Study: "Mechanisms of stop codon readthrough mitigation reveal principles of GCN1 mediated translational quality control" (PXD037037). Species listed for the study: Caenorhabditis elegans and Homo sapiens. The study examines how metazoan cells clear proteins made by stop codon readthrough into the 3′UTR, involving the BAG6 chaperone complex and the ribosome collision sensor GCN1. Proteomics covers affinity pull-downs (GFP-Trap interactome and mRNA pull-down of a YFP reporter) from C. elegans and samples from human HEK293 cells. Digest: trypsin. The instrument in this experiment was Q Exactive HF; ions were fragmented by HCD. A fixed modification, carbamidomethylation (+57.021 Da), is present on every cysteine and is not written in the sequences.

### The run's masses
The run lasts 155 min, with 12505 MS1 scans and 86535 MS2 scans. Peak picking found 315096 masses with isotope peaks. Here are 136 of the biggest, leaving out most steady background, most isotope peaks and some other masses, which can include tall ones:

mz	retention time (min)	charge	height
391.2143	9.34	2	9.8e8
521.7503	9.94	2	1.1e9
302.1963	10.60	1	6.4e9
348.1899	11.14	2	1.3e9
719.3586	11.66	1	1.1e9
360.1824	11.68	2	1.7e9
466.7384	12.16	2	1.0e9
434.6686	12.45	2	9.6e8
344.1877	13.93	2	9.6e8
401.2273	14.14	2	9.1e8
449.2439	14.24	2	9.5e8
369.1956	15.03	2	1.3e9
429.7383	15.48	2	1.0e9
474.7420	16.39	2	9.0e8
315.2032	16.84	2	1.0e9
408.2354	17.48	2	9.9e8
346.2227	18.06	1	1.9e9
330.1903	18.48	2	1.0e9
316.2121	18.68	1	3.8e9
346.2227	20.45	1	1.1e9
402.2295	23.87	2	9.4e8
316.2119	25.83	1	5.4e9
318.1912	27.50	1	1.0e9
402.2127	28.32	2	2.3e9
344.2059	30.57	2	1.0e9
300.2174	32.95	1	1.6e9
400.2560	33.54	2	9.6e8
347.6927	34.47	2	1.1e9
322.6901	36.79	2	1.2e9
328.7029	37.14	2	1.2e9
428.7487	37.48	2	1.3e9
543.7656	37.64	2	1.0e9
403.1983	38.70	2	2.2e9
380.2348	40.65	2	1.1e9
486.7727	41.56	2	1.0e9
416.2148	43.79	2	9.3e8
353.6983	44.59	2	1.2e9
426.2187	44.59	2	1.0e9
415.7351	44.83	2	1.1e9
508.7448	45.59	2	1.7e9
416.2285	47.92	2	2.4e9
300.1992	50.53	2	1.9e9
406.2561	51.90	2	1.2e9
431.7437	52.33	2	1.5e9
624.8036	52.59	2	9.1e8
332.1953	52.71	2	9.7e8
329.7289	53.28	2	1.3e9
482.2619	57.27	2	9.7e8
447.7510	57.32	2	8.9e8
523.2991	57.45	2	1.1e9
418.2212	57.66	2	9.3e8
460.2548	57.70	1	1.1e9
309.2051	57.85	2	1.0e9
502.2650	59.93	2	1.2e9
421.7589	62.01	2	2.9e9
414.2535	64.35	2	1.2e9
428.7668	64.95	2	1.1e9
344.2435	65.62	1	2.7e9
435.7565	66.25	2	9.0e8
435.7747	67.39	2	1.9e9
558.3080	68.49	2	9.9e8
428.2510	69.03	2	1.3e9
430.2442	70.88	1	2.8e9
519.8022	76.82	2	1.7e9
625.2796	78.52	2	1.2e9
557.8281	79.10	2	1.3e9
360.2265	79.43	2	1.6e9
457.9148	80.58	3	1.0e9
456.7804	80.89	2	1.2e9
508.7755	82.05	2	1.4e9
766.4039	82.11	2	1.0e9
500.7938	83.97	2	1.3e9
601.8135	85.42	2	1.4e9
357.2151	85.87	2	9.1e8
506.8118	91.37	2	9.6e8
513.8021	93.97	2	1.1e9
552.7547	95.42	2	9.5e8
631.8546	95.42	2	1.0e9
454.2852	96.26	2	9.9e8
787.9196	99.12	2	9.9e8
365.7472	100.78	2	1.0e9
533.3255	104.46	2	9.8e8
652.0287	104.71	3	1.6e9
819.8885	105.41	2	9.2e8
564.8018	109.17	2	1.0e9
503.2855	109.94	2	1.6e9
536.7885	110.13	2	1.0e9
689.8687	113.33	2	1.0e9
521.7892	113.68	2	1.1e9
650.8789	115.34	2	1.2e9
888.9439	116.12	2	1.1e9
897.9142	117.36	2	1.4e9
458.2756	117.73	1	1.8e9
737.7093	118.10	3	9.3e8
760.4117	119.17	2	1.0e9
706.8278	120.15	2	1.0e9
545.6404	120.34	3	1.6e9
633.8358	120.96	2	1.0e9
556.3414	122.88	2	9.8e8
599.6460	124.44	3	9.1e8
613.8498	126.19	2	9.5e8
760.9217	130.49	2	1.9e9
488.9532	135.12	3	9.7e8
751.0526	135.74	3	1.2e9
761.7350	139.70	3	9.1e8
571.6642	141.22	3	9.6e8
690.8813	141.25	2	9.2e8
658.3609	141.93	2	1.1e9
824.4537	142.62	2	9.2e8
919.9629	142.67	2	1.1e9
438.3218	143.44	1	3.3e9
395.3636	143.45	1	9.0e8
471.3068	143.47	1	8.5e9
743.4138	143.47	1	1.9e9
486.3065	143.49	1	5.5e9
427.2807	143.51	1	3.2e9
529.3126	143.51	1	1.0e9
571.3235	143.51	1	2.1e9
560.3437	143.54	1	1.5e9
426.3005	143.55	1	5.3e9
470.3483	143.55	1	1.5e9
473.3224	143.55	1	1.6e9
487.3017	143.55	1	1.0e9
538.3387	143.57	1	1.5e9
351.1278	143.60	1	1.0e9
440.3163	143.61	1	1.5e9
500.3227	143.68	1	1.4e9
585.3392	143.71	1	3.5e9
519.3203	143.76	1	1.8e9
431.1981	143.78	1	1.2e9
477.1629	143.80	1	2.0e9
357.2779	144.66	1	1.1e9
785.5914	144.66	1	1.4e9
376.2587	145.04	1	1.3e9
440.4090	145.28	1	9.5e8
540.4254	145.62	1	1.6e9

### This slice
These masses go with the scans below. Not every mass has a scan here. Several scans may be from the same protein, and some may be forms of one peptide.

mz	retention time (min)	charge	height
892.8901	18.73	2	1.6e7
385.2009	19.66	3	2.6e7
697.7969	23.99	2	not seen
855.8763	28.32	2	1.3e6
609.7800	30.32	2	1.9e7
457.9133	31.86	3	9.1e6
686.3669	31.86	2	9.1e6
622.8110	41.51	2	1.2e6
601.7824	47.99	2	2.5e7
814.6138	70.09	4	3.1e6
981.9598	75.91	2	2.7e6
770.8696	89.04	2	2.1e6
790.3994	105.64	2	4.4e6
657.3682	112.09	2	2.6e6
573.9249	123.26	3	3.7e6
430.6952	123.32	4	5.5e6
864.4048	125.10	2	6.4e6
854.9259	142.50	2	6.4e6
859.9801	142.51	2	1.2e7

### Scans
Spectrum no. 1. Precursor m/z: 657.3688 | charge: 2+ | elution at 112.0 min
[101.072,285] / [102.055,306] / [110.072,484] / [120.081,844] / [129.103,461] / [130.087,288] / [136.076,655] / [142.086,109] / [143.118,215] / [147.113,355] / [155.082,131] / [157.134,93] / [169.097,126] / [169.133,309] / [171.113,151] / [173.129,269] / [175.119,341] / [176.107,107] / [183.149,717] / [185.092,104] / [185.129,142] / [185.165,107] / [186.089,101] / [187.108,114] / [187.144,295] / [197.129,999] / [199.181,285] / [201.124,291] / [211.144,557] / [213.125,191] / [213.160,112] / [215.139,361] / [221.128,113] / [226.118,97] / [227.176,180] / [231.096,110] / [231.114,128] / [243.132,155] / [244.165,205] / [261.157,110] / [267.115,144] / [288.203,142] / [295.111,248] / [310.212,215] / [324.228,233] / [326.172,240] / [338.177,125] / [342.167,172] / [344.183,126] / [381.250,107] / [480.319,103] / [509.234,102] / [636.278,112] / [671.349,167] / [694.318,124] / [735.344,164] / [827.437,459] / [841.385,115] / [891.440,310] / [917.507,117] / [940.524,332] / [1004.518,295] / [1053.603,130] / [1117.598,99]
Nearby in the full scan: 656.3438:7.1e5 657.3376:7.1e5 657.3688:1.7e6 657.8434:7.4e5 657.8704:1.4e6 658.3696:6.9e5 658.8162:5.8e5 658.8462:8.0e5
Interpretation: VPILGVVENM[+15.9949]AR (confidence 0.99)
Assignments: E immonium at 102.06, a2+ at 169.13, y1+ at 175.12, b2+ at 197.13, b3+ at 310.21, b5+ at 480.32, y5+ at 636.28, y6-CH4SO+ at 671.35, y6+ at 735.34, y8-CH4SO+ at 827.44, y8+ at 891.44, y9-CH4SO+ at 940.52, y9+ at 1004.52, y10-CH4SO+ at 1053.60, y10+ at 1117.60

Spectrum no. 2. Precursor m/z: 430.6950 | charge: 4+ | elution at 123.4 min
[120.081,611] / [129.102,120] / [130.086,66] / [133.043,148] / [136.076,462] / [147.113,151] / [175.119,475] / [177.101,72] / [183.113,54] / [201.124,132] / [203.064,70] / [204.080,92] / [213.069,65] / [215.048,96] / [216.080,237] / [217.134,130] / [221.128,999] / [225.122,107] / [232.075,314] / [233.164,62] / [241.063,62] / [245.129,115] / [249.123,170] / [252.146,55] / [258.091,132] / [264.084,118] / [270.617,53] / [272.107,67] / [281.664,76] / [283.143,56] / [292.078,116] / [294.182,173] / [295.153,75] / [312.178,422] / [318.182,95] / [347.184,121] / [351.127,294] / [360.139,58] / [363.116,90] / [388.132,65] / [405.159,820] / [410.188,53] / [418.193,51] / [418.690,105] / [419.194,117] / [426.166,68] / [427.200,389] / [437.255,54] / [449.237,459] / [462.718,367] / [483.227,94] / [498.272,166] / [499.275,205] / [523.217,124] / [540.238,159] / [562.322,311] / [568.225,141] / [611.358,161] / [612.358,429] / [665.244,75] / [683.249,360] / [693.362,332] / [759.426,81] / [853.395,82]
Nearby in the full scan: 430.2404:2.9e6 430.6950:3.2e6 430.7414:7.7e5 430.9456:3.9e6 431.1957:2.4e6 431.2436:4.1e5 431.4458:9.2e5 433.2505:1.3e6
Interpretation: CPFYDIACMLHHR (confidence 0.99)
Assignments: F immonium at 120.08, a1+ at 133.04, Y immonium at 136.08, y1+ at 175.12, internal AC-CO at 204.08, internal PF-CO at 217.13, y3++ at 225.12, internal AC at 232.08, internal PF at 245.13, b2+ at 258.09, internal CM-CO at 264.08, y4++ at 281.66, internal CM at 292.08, y2-NH3+ at 295.15, y2+ at 312.18, y5++ at 347.18, internal ACM at 363.12, b3+ at 405.16, y6-NH3++ at 418.69, internal FYD at 426.17, y6++ at 427.20, y3+ at 449.24, y7++ at 462.72, internal PFYD at 523.22, y4+ at 562.32, b4+ at 568.23, b5-H2O+ at 665.24, b5+ at 683.25, y5+ at 693.36, y6+ at 853.40

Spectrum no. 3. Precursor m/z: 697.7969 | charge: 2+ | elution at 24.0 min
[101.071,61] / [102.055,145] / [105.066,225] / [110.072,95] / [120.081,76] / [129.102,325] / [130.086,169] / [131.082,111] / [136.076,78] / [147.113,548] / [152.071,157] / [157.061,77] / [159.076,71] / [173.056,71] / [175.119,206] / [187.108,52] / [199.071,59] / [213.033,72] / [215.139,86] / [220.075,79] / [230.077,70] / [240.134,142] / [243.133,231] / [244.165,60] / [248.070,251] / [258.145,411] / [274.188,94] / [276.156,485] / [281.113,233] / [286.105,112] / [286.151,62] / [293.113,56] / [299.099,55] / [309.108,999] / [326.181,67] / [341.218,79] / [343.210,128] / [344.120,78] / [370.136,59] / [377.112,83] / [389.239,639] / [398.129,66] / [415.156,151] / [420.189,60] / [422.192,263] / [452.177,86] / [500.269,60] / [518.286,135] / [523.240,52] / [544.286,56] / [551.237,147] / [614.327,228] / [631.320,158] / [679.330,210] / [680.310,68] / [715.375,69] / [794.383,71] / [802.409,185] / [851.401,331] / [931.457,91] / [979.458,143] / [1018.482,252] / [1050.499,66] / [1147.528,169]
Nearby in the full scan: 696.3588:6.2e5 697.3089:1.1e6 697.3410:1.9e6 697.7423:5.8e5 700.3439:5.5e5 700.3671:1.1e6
Interpretation: SCESESTPNEVR (confidence 0.99)
Assignments: E immonium at 102.06, y1+ at 175.12, a2+ at 220.08, b2+ at 248.07, y2+ at 274.19, b3+ at 377.11, y5+ at 614.33, y6+ at 715.38, y7+ at 802.41, y8+ at 931.46, y9+ at 1018.48, y10+ at 1147.53

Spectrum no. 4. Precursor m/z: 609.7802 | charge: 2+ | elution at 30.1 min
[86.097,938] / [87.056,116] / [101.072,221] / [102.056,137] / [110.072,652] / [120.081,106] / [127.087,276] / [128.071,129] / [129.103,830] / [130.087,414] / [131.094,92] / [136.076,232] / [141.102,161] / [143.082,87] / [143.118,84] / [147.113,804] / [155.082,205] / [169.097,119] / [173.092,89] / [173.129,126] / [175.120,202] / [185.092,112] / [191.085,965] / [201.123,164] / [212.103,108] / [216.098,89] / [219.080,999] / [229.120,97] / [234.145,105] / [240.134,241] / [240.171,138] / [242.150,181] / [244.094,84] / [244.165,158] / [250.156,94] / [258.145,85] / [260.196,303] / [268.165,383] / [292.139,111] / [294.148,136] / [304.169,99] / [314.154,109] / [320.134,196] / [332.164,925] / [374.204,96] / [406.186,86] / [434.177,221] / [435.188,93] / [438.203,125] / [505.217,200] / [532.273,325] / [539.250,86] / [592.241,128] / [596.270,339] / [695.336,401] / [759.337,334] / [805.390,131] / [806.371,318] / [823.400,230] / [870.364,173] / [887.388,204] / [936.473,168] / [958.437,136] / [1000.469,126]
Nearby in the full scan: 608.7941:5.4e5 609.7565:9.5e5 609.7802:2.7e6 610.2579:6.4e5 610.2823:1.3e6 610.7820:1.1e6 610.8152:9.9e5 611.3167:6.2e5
Interpretation: M[+15.9949]AIQYGTGSM[+15.9949]K (confidence 0.99)
Assignments: L/I immonium at 86.10, Q immonium at 101.07, y1-H2O+ at 129.10, y1-NH3+ at 130.09, Y immonium at 136.08, y1+ at 147.11, b2-CH4SO+ at 155.08, a2+ at 191.09, internal GTG at 216.10, b2+ at 219.08, internal IQ at 242.15, b3-CH4SO+ at 268.17, y2+ at 294.15, a3+ at 304.17, b3-H2O+ at 314.15, b3+ at 332.16, y4-CH4SO+ at 374.20, y4+ at 438.20, y6-CH4SO+ at 532.27, y5+ at 539.25, y6+ at 596.27, y7-CH4SO+ at 695.34, y7+ at 759.34, y8-CH4SO+ at 823.40, y8-NH3+ at 870.36, y8+ at 887.39, y9-CH4SO+ at 936.47, y9+ at 1000.47

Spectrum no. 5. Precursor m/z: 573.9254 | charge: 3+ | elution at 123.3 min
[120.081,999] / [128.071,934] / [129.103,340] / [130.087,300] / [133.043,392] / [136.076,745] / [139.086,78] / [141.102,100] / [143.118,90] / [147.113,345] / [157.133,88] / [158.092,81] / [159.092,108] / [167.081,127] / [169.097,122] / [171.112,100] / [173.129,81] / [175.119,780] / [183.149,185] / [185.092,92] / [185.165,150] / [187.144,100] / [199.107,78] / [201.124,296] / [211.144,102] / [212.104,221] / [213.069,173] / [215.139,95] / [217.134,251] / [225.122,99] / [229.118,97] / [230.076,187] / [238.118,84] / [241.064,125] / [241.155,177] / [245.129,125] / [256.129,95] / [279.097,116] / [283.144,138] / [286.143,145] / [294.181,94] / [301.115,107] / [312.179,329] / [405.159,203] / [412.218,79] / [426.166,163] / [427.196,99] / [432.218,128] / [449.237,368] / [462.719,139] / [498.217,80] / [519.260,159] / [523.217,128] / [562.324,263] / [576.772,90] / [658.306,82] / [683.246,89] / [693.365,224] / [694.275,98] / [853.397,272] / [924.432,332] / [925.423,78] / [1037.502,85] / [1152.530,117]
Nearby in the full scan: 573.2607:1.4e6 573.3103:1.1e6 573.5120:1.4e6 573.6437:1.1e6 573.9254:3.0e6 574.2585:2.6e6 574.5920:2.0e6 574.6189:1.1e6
Same neutral mass as scan 2, in a different charge state and at about the same time. Shared peaks include scan 2's y2+, y3+, y3++, y4+, y5+, y6+, y6++ and y7++.
Interpretation: CPFYDIACMLHHR (confidence 0.99)
Assignments: F immonium at 120.08, a1+ at 133.04, Y immonium at 136.08, y1-NH3+ at 158.09, y1+ at 175.12, internal DI-CO at 201.12, internal PF-CO at 217.13, y3++ at 225.12, internal DI at 229.12, internal PF at 245.13, internal YD at 279.10, y2+ at 312.18, b3+ at 405.16, internal FYD at 426.17, y6++ at 427.20, y3-NH3+ at 432.22, y3+ at 449.24, y7++ at 462.72, y8++ at 519.26, internal PFYD at 523.22, y4+ at 562.32, y9++ at 576.77, y10++ at 658.31, b5+ at 683.25, y5+ at 693.37, y6+ at 853.40, y7+ at 924.43, y8+ at 1037.50, y9+ at 1152.53

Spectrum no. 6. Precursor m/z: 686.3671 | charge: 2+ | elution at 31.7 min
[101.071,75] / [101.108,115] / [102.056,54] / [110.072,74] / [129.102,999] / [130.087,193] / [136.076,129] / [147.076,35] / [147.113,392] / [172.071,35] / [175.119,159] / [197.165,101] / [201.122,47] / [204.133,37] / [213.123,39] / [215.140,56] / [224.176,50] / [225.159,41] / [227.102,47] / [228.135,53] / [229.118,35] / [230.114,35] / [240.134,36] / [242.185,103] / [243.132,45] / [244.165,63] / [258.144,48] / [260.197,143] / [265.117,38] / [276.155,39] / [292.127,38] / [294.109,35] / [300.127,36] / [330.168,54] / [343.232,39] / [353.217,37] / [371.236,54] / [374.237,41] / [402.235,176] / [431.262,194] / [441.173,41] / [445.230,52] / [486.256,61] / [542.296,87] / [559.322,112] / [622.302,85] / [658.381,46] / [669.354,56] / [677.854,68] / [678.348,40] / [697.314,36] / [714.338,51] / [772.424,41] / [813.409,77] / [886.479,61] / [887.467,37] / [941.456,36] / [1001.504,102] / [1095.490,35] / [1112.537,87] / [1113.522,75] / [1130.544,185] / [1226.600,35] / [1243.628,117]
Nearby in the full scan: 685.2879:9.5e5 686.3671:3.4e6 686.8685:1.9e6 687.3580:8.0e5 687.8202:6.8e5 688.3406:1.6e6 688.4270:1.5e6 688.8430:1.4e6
Interpretation: KLEDNNVQGNLK (confidence 0.99)
Assignments: Q immonium at 101.07, a1+ at 101.11, E immonium at 102.06, y1-H2O+ at 129.10, y1-NH3+ at 130.09, y1+ at 147.11, internal GN at 172.07, internal LE-CO at 215.14, b2-H2O+ at 224.18, b2-NH3+ at 225.16, internal VQ at 228.14, b2+ at 242.19, internal LE at 243.13, y2+ at 260.20, a3+ at 343.23, b3-H2O+ at 353.22, b3+ at 371.24, y3+ at 374.24, y4+ at 431.26, b4+ at 486.26, y5-NH3+ at 542.30, y5+ at 559.32, y6+ at 658.38, p-NH3++ at 677.85, b6-NH3+ at 697.31, b6+ at 714.34, y7+ at 772.42, b7+ at 813.41, y8+ at 886.48, b8+ at 941.46, y9+ at 1001.50, b10-NH3+ at 1095.49, b10+ at 1112.54, y10-NH3+ at 1113.52, y10+ at 1130.54, y11-NH3+ at 1226.60, y11+ at 1243.63

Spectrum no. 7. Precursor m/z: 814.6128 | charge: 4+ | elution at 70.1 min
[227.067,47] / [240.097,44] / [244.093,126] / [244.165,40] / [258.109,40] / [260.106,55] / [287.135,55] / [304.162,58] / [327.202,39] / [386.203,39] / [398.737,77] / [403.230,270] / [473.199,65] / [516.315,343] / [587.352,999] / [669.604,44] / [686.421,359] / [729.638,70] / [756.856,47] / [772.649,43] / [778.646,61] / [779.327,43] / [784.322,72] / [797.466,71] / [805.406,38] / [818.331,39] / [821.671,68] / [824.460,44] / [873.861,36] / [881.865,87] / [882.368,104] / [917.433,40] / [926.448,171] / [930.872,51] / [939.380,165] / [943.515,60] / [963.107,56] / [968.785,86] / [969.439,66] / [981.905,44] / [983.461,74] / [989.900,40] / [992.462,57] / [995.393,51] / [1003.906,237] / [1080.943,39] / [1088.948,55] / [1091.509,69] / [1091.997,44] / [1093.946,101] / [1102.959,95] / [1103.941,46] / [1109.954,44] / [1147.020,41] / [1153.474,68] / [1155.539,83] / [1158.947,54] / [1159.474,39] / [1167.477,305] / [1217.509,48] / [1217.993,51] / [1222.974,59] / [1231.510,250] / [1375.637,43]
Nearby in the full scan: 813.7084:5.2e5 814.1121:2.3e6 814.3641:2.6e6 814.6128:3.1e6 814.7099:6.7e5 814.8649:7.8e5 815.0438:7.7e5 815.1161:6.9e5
Interpretation: unidentified

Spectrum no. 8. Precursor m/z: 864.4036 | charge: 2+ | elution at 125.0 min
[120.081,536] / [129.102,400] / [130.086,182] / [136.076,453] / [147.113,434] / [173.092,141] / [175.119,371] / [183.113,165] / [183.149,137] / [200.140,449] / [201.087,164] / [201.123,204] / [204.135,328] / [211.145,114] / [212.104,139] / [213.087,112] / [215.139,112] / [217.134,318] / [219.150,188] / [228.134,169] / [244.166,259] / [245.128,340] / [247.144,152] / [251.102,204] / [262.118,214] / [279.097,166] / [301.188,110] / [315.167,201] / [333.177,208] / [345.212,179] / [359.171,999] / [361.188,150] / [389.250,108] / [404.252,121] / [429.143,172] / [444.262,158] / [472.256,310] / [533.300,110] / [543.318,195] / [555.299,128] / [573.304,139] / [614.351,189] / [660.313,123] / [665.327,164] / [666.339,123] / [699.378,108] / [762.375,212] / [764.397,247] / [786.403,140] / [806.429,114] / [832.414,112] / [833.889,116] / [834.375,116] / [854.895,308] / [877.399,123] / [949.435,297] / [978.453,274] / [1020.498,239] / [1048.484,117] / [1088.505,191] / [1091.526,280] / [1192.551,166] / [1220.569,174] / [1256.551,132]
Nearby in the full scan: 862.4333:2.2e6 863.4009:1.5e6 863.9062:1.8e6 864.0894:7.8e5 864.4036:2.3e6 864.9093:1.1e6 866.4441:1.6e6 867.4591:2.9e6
Interpretation: EAMDFLAYGDAPTTPK isolated at M+1 (confidence 0.99)
Assignments: F immonium at 120.08, y1-H2O+ at 129.10, y1-NH3+ at 130.09, Y immonium at 136.08, y1+ at 147.11, a2+ at 173.09, b2+ at 201.09, y2+ at 244.17, y3+ at 345.21, b4-H2O+ at 429.14, y5+ at 543.32, y6+ at 614.35, y8+ at 786.40, p-H2O++ at 854.90, y10+ at 1020.50

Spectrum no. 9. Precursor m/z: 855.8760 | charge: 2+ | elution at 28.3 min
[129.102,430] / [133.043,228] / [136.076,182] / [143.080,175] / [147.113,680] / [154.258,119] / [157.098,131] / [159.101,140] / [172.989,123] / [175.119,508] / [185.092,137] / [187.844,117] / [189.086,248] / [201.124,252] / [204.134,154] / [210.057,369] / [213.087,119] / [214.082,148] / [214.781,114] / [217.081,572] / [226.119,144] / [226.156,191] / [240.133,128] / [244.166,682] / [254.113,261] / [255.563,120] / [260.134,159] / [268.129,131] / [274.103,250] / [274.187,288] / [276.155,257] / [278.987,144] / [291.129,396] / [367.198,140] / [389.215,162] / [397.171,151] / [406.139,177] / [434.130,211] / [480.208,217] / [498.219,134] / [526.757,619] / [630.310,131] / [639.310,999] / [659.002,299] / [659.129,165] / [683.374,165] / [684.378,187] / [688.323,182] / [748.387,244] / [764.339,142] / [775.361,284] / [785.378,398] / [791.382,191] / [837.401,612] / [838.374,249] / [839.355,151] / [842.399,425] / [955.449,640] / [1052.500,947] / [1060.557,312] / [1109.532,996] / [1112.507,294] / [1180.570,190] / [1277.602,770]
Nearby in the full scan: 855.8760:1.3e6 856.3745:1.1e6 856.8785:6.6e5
Interpretation: SEGCPAGPP[+15.9949]GPP[+15.9949]GEGGQK (confidence 0.75)
Assignments: y1-H2O+ at 129.10, C(cam) immonium at 133.04, y1+ at 147.11, a2+ at 189.09, b2+ at 217.08, internal PAG at 226.12, internal GPP[+15.9949] at 268.13, b3+ at 274.10, y4+ at 389.22, internal PP[+15.9949]GE at 397.17, a4+ at 406.14, b4+ at 434.13, y11++ at 526.76, y14-H2O++ at 630.31, y14++ at 639.31, y7+ at 688.32, y8+ at 785.38, y9+ at 842.40, y10+ at 955.45, y11+ at 1052.50, y12+ at 1109.53, y13+ at 1180.57, y14+ at 1277.60

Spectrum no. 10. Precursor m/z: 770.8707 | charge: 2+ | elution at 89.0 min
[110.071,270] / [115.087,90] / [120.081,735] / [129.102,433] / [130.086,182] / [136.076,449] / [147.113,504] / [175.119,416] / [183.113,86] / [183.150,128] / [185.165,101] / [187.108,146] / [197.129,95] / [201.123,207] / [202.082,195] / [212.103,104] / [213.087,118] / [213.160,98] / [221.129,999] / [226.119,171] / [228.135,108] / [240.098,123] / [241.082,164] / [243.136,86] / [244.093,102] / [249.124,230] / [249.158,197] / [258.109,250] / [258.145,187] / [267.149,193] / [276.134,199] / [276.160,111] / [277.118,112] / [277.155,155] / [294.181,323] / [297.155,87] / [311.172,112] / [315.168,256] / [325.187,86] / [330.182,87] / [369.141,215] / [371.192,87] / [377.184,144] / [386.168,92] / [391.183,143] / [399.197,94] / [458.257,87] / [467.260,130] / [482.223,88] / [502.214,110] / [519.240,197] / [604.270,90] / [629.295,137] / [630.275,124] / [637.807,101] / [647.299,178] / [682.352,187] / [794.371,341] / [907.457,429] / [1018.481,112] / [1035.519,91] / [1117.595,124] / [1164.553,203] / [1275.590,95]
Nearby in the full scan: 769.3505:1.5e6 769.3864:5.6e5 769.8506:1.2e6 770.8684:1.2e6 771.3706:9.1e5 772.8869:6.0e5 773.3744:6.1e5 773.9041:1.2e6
Interpretation: TFQEQLFQQDEK (confidence 0.99)
Assignments: F immonium at 120.08, y1-H2O+ at 129.10, y1-NH3+ at 130.09, y1+ at 147.11, a2+ at 221.13, internal QE-H2O at 240.10, internal QD at 244.09, b2+ at 249.12, internal QE at 258.11, y2-H2O+ at 258.15, internal FQ at 276.13, y2+ at 276.16, internal EQL at 371.19, b3+ at 377.18, internal QEQ at 386.17, y3+ at 391.18, y4-NH3+ at 502.21, y4+ at 519.24, y5-H2O+ at 629.30, y5-NH3+ at 630.28, y10-H2O++ at 637.81, y5+ at 647.30, y6+ at 794.37, y7+ at 907.46, y8-NH3+ at 1018.48, y8+ at 1035.52, y9+ at 1164.55, y10-NH3+ at 1275.59

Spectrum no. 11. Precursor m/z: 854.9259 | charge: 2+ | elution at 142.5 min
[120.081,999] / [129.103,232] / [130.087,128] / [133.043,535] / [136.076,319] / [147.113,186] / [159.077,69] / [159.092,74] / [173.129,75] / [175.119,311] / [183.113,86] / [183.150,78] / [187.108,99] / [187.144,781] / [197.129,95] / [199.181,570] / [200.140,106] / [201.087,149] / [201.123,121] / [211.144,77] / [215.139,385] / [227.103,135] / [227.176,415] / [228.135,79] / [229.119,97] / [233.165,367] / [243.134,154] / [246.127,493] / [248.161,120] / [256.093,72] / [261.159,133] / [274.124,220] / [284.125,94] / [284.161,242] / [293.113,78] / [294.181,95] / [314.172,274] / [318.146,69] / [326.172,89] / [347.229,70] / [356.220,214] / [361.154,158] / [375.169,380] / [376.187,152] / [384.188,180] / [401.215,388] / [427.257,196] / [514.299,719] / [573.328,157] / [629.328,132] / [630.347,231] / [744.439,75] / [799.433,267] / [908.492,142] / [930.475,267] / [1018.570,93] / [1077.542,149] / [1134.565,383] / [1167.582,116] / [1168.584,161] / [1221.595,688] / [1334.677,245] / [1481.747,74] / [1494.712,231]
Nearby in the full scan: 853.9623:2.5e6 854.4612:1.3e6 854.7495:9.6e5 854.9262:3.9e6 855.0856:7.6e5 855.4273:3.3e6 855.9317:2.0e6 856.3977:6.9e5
Interpretation: TICLSGFMGIDLPER (confidence 0.99)
Assignments: F immonium at 120.08, C(cam) immonium at 133.04, internal LS-CO at 173.13, y1+ at 175.12, internal LS-H2O at 183.11, internal LP-CO at 183.15, a2+ at 187.14, b2-H2O+ at 197.13, internal LS at 201.12, internal LP at 211.14, b2+ at 215.14, internal PE at 227.10, internal ID at 229.12, internal IC-CO at 246.13, internal IC at 274.12, internal DLP at 326.17, internal CLS at 361.15, b3+ at 375.17, y3-NH3+ at 384.19, y3+ at 401.22, y4+ at 514.30, y5+ at 629.33, y7+ at 799.43, y8+ at 930.48, y9+ at 1077.54, y10+ at 1134.57, y11+ at 1221.60, y12+ at 1334.68, y13+ at 1494.71
Apparently also in the isolation window: IIEAIYEMLGPEVTK [z=2] - y1+ at 147.11, b2+ at 227.18, y2+ at 248.16, y3+ at 347.23, b3+ at 356.22, b4+ at 427.26, y5+ at 573.33, y6+ at 630.35

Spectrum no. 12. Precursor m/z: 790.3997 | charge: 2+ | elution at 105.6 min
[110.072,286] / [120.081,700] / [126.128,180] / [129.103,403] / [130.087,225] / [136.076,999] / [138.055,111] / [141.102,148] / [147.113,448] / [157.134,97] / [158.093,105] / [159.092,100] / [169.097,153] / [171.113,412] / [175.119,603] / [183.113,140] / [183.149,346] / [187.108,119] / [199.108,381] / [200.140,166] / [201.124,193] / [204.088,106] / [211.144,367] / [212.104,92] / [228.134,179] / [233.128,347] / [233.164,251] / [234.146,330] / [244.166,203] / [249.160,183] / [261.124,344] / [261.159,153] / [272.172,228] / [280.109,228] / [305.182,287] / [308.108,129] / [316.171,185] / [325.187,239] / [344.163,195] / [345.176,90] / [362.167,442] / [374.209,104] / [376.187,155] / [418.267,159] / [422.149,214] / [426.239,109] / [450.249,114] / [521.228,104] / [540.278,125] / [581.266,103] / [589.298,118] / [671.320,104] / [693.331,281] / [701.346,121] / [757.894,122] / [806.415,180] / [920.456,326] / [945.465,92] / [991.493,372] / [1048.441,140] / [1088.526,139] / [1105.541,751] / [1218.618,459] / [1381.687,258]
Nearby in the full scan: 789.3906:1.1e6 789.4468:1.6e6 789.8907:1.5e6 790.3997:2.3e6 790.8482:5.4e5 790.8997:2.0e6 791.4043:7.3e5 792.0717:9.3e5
Interpretation: TPYLNANINEFQR (confidence 0.99)
Assignments: F immonium at 120.08, Y immonium at 136.08, y1-NH3+ at 158.09, a2+ at 171.11, y1+ at 175.12, b2+ at 199.11, internal LN-CO at 200.14, internal LN at 228.13, internal PY-CO at 233.13, internal PY at 261.12, b3-H2O+ at 344.16, b3+ at 362.17, internal PYL at 374.21, y3+ at 450.25, b5+ at 589.30, y5+ at 693.33, y6+ at 806.42, y7+ at 920.46, y8+ at 991.49, y9+ at 1105.54, y10+ at 1218.62, y11+ at 1381.69

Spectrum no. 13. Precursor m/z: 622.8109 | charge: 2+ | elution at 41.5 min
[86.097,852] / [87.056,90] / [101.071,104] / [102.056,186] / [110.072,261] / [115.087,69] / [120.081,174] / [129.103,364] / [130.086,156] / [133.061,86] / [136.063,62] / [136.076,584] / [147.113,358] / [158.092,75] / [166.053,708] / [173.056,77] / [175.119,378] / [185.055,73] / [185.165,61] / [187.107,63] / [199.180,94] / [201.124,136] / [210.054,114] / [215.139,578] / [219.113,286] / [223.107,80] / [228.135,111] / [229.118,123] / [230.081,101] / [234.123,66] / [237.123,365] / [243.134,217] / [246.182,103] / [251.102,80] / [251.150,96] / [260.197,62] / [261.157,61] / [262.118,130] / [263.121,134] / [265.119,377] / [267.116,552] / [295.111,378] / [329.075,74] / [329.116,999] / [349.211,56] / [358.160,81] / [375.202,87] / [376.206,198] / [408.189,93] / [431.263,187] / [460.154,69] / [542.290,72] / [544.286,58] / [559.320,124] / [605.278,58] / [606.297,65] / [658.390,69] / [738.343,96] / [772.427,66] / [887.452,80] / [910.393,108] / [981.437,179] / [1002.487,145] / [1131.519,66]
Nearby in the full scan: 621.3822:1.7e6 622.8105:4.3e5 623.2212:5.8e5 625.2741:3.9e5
Against scan 6, the neutral mass is about 127.11 Da lighter. Recurring here: that scan's y1+, y2+, y4+, y5+, y6+ and y7+.
Interpretation: LEDN[+0.9840]NVQGNLK (confidence 0.85) or LEDNN[+0.9840]VQGNLK (confidence 0.10)
Assignments, assuming the first: L/I immonium at 86.10, N immonium at 87.06, Q immonium at 101.07, E immonium at 102.06, y1-H2O+ at 129.10, y1-NH3+ at 130.09, y1+ at 147.11, a2+ at 215.14, b2+ at 243.13, y2+ at 260.20, b3+ at 358.16, y4+ at 431.26, y5-NH3+ at 542.29, y5+ at 559.32, y6+ at 658.39, y7+ at 772.43, y8+ at 887.45, y9+ at 1002.49, y10+ at 1131.52

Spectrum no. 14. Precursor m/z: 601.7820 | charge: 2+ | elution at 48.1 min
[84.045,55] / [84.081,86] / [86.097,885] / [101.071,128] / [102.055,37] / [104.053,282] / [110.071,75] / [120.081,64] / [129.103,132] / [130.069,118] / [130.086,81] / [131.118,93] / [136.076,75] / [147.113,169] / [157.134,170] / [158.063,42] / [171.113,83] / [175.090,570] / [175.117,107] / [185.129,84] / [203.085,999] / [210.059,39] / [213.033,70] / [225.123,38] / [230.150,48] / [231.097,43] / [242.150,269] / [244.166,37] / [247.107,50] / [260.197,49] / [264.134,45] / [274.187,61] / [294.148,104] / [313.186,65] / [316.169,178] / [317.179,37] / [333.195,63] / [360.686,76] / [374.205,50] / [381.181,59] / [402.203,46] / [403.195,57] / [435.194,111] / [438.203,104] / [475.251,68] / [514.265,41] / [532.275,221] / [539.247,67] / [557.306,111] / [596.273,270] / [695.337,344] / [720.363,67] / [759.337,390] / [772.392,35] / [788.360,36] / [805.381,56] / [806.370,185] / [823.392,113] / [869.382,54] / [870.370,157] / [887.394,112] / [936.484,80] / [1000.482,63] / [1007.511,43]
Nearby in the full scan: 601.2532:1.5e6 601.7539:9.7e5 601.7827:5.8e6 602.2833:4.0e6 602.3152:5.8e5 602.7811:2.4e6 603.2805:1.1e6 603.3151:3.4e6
Relative to scan 4, the neutral mass is about 16.00 Da lighter. Recurring here: scan 4's y1+, y2+, y4+, y5+, y6+, y7+, y8+ and y9+. Moved by the same mass: that scan's b2+ to 203.09, b3+ to 316.17.
Interpretation: MAIQYGTGSM[+15.9949]K (confidence 0.99)
Assignments: Q-NH3 immonium at 84.05, K-NH3 immonium at 84.08, L/I immonium at 86.10, Q immonium at 101.07, M immonium at 104.05, y1-H2O+ at 129.10, y1-NH3+ at 130.09, Y immonium at 136.08, y1+ at 147.11, internal AI-CO at 157.13, a2+ at 175.09, internal AI at 185.13, b2+ at 203.09, y2-CH4SO+ at 230.15, internal IQ at 242.15, y2+ at 294.15, internal AIQ at 313.19, b3+ at 316.17, y4-CH4SO+ at 374.21, y3+ at 381.18, y8-H2O++ at 435.19, y4+ at 438.20, y5-CH4SO+ at 475.25, y6-CH4SO+ at 532.28, y5+ at 539.25, y6+ at 596.27, y7-CH4SO+ at 695.34, y7+ at 759.34, y8-CH4SO+ at 823.39, y8-H2O+ at 869.38, y8-NH3+ at 870.37, y8+ at 887.39, y9-CH4SO+ at 936.48, y9+ at 1000.48, y10-CH4SO+ at 1007.51

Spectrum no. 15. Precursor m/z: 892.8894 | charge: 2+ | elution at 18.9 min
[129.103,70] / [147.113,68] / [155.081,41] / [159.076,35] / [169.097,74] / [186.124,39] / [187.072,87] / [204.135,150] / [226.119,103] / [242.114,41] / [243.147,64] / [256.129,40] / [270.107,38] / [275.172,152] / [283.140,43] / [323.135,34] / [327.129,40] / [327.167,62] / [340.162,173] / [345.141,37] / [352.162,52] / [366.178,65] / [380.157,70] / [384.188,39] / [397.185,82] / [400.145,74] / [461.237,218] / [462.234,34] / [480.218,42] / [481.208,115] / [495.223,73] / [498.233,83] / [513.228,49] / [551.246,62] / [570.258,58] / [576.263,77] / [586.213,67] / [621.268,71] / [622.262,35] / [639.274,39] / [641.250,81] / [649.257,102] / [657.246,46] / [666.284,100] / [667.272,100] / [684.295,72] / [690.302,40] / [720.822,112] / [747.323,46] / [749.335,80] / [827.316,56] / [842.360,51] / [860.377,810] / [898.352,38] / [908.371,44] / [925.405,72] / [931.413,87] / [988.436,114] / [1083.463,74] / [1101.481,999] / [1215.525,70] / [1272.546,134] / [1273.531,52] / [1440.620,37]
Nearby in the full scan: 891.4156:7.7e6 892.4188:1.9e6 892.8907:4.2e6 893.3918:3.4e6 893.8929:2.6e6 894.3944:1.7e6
Interpretation: GETGPAGNP[+15.9949]GAP[+15.9949]GNDGEAGK (confidence 0.90)
Assignments: y1-H2O+ at 129.10, y1+ at 147.11, internal GP at 155.08, a2+ at 159.08, internal PA at 169.10, y2-H2O+ at 186.12, b2+ at 187.07, y2+ at 204.14, internal GPA at 226.12, internal P[+15.9949]GA at 242.11, internal TGP at 256.13, b3-H2O+ at 270.11, y3+ at 275.17, internal GPAG at 283.14, b4-H2O+ at 327.13, internal TGPA at 327.17, internal PAGN at 340.16, b4+ at 345.14, internal P[+15.9949]GND at 400.15, y5+ at 461.24, b6-H2O+ at 495.22, b6+ at 513.23, y12++ at 551.25, b7+ at 570.26, y6+ at 576.26, internal P[+15.9949]GNDGE at 586.21, b8-H2O+ at 666.28, b8-NH3+ at 667.27, b8+ at 684.30, y7+ at 690.30, y16++ at 720.82, y8+ at 747.32, y17++ at 749.34, y9-H2O+ at 842.36, y9+ at 860.38, b11-NH3+ at 908.37, b11+ at 925.41, y10+ at 931.41, y11+ at 988.44, y12-H2O+ at 1083.46, y12+ at 1101.48, y13+ at 1215.53, y14+ at 1272.55

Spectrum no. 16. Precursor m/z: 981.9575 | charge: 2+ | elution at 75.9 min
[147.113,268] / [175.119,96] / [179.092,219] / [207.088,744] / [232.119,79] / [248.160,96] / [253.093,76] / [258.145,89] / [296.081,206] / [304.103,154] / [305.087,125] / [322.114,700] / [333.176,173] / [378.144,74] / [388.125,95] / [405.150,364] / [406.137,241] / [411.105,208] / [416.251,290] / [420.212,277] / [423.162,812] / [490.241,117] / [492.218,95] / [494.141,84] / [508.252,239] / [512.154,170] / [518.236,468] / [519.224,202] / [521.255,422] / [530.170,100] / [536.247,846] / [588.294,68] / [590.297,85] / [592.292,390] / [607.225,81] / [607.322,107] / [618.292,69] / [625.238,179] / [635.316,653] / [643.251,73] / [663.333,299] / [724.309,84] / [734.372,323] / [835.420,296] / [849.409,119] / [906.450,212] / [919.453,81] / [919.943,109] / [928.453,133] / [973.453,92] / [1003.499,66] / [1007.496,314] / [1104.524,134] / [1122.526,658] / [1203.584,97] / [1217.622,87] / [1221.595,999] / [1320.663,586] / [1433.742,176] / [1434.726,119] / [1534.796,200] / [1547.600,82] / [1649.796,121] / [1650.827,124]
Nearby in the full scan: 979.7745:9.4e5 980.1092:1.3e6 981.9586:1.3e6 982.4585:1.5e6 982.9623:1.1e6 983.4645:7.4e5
Interpretation: CH[+15.9949]DTLVVDTATAAATSGEK (confidence 0.75)
Assignments: y1+ at 147.11, y2-H2O+ at 258.15, b2-H2O+ at 296.08, y3+ at 333.18, b3-H2O+ at 411.11, y4+ at 420.21, b4-H2O+ at 512.15, y5+ at 521.26, b4+ at 530.17, y6+ at 592.29, b5-H2O+ at 625.24, b5+ at 643.25, y7+ at 663.33, b6-H2O+ at 724.31, y8+ at 734.37, y9+ at 835.42, y10+ at 906.45, p-NH3++ at 973.45, y11+ at 1007.50, y12-H2O+ at 1104.52, y12+ at 1122.53, y13-H2O+ at 1203.58, y13+ at 1221.60, y14+ at 1320.66, y15+ at 1433.74, y16+ at 1534.80

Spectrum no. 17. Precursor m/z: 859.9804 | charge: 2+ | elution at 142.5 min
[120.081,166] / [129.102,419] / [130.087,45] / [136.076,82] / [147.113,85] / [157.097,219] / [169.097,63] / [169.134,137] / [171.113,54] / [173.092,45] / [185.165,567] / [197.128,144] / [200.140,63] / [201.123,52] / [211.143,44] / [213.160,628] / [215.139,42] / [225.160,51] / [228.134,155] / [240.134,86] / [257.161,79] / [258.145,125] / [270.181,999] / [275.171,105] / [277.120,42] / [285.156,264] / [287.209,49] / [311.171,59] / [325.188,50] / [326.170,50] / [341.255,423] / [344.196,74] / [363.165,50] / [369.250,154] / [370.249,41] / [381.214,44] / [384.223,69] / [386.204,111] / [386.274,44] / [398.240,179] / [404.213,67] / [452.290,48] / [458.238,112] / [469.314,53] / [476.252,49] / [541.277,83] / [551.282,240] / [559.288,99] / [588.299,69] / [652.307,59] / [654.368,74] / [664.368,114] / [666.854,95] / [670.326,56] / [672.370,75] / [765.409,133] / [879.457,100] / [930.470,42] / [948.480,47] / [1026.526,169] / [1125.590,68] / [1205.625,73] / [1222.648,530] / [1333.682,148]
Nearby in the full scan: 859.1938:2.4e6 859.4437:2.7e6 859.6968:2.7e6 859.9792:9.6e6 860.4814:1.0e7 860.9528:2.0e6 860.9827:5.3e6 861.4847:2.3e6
Interpretation: VLGVQPVFNTLFEQK (confidence 0.99)
Assignments: F immonium at 120.08, y1-H2O+ at 129.10, y1-NH3+ at 130.09, y1+ at 147.11, internal GV at 157.10, internal PV-CO at 169.13, internal LG at 171.11, a2+ at 185.17, internal PV at 197.13, internal VQ-CO at 200.14, b2+ at 213.16, internal TL at 215.14, internal VQ at 228.13, y2-H2O+ at 257.16, y2-NH3+ at 258.15, b3+ at 270.18, y2+ at 275.17, internal FE at 277.12, internal GVQ at 285.16, internal VQP at 325.19, a4+ at 341.26, internal PVF at 344.20, internal FNT at 363.17, b4+ at 369.25, y3-H2O+ at 386.20, internal LGVQ at 398.24, y3+ at 404.21, internal PVFN at 458.24, internal FNTL at 476.25, y4+ at 551.28, internal PVFNT at 559.29, y5+ at 664.37, y11-H2O++ at 666.85, internal PVFNTL at 672.37, y6+ at 765.41, y7+ at 879.46, y8+ at 1026.53, y9+ at 1125.59, y10-NH3+ at 1205.63, y10+ at 1222.65, y11-NH3+ at 1333.68

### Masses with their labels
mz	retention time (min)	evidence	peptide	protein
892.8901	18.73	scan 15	GETGPAGNP[+15.9949]GAP[+15.9949]GNDGEAGK	col-19
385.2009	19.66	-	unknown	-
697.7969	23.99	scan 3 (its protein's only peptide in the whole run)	SCESESTPNEVR	VASt domain-containing protein (H2L0J6) (rests on one peptide)
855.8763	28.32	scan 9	SEGCPAGPP[+15.9949]GPP[+15.9949]GEGGQK (uncertain)	col-19, if the peptide is right
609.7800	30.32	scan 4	M[+15.9949]AIQYGTGSM[+15.9949]K	asp-4
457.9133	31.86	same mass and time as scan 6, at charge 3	KLEDNNVQGNLK	folt-2
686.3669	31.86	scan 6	KLEDNNVQGNLK	folt-2
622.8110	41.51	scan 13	LEDN[+0.9840]NVQGNLK (site uncertain)	folt-2
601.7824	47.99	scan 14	MAIQYGTGSM[+15.9949]K	asp-4
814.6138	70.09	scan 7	unknown	-
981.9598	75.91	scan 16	CH[+15.9949]DTLVVDTATAAATSGEK (uncertain)	rps-27A, if the peptide is right
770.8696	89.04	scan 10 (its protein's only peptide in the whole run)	TFQEQLFQQDEK	tgt-2 (rests on one peptide)
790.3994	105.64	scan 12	TPYLNANINEFQR	cyp-34a8
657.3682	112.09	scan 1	VPILGVVENM[+15.9949]AR	nubp-1
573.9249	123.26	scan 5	CPFYDIACMLHHR	asp-4
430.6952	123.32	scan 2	CPFYDIACMLHHR	asp-4
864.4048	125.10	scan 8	EAMDFLAYGDAPTTPK isolated at M+1	lem-4
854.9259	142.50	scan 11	TICLSGFMGIDLPER	asp-4
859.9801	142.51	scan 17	VLGVQPVFNTLFEQK	asp-4

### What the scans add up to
- Scans 2, 4, 5, 11, 14 and 17: 4 peptides of Aspartic protease 4 (asp-4, Q21966). These scans cover residues 125-137, 153-163, 212-226 and 367-381 of its 444 residues.
- Scans 6 and 13: 2 peptides of Folate-like transporter 2 (folt-2, O45166). These scans cover residues 192-203 of its 424 residues.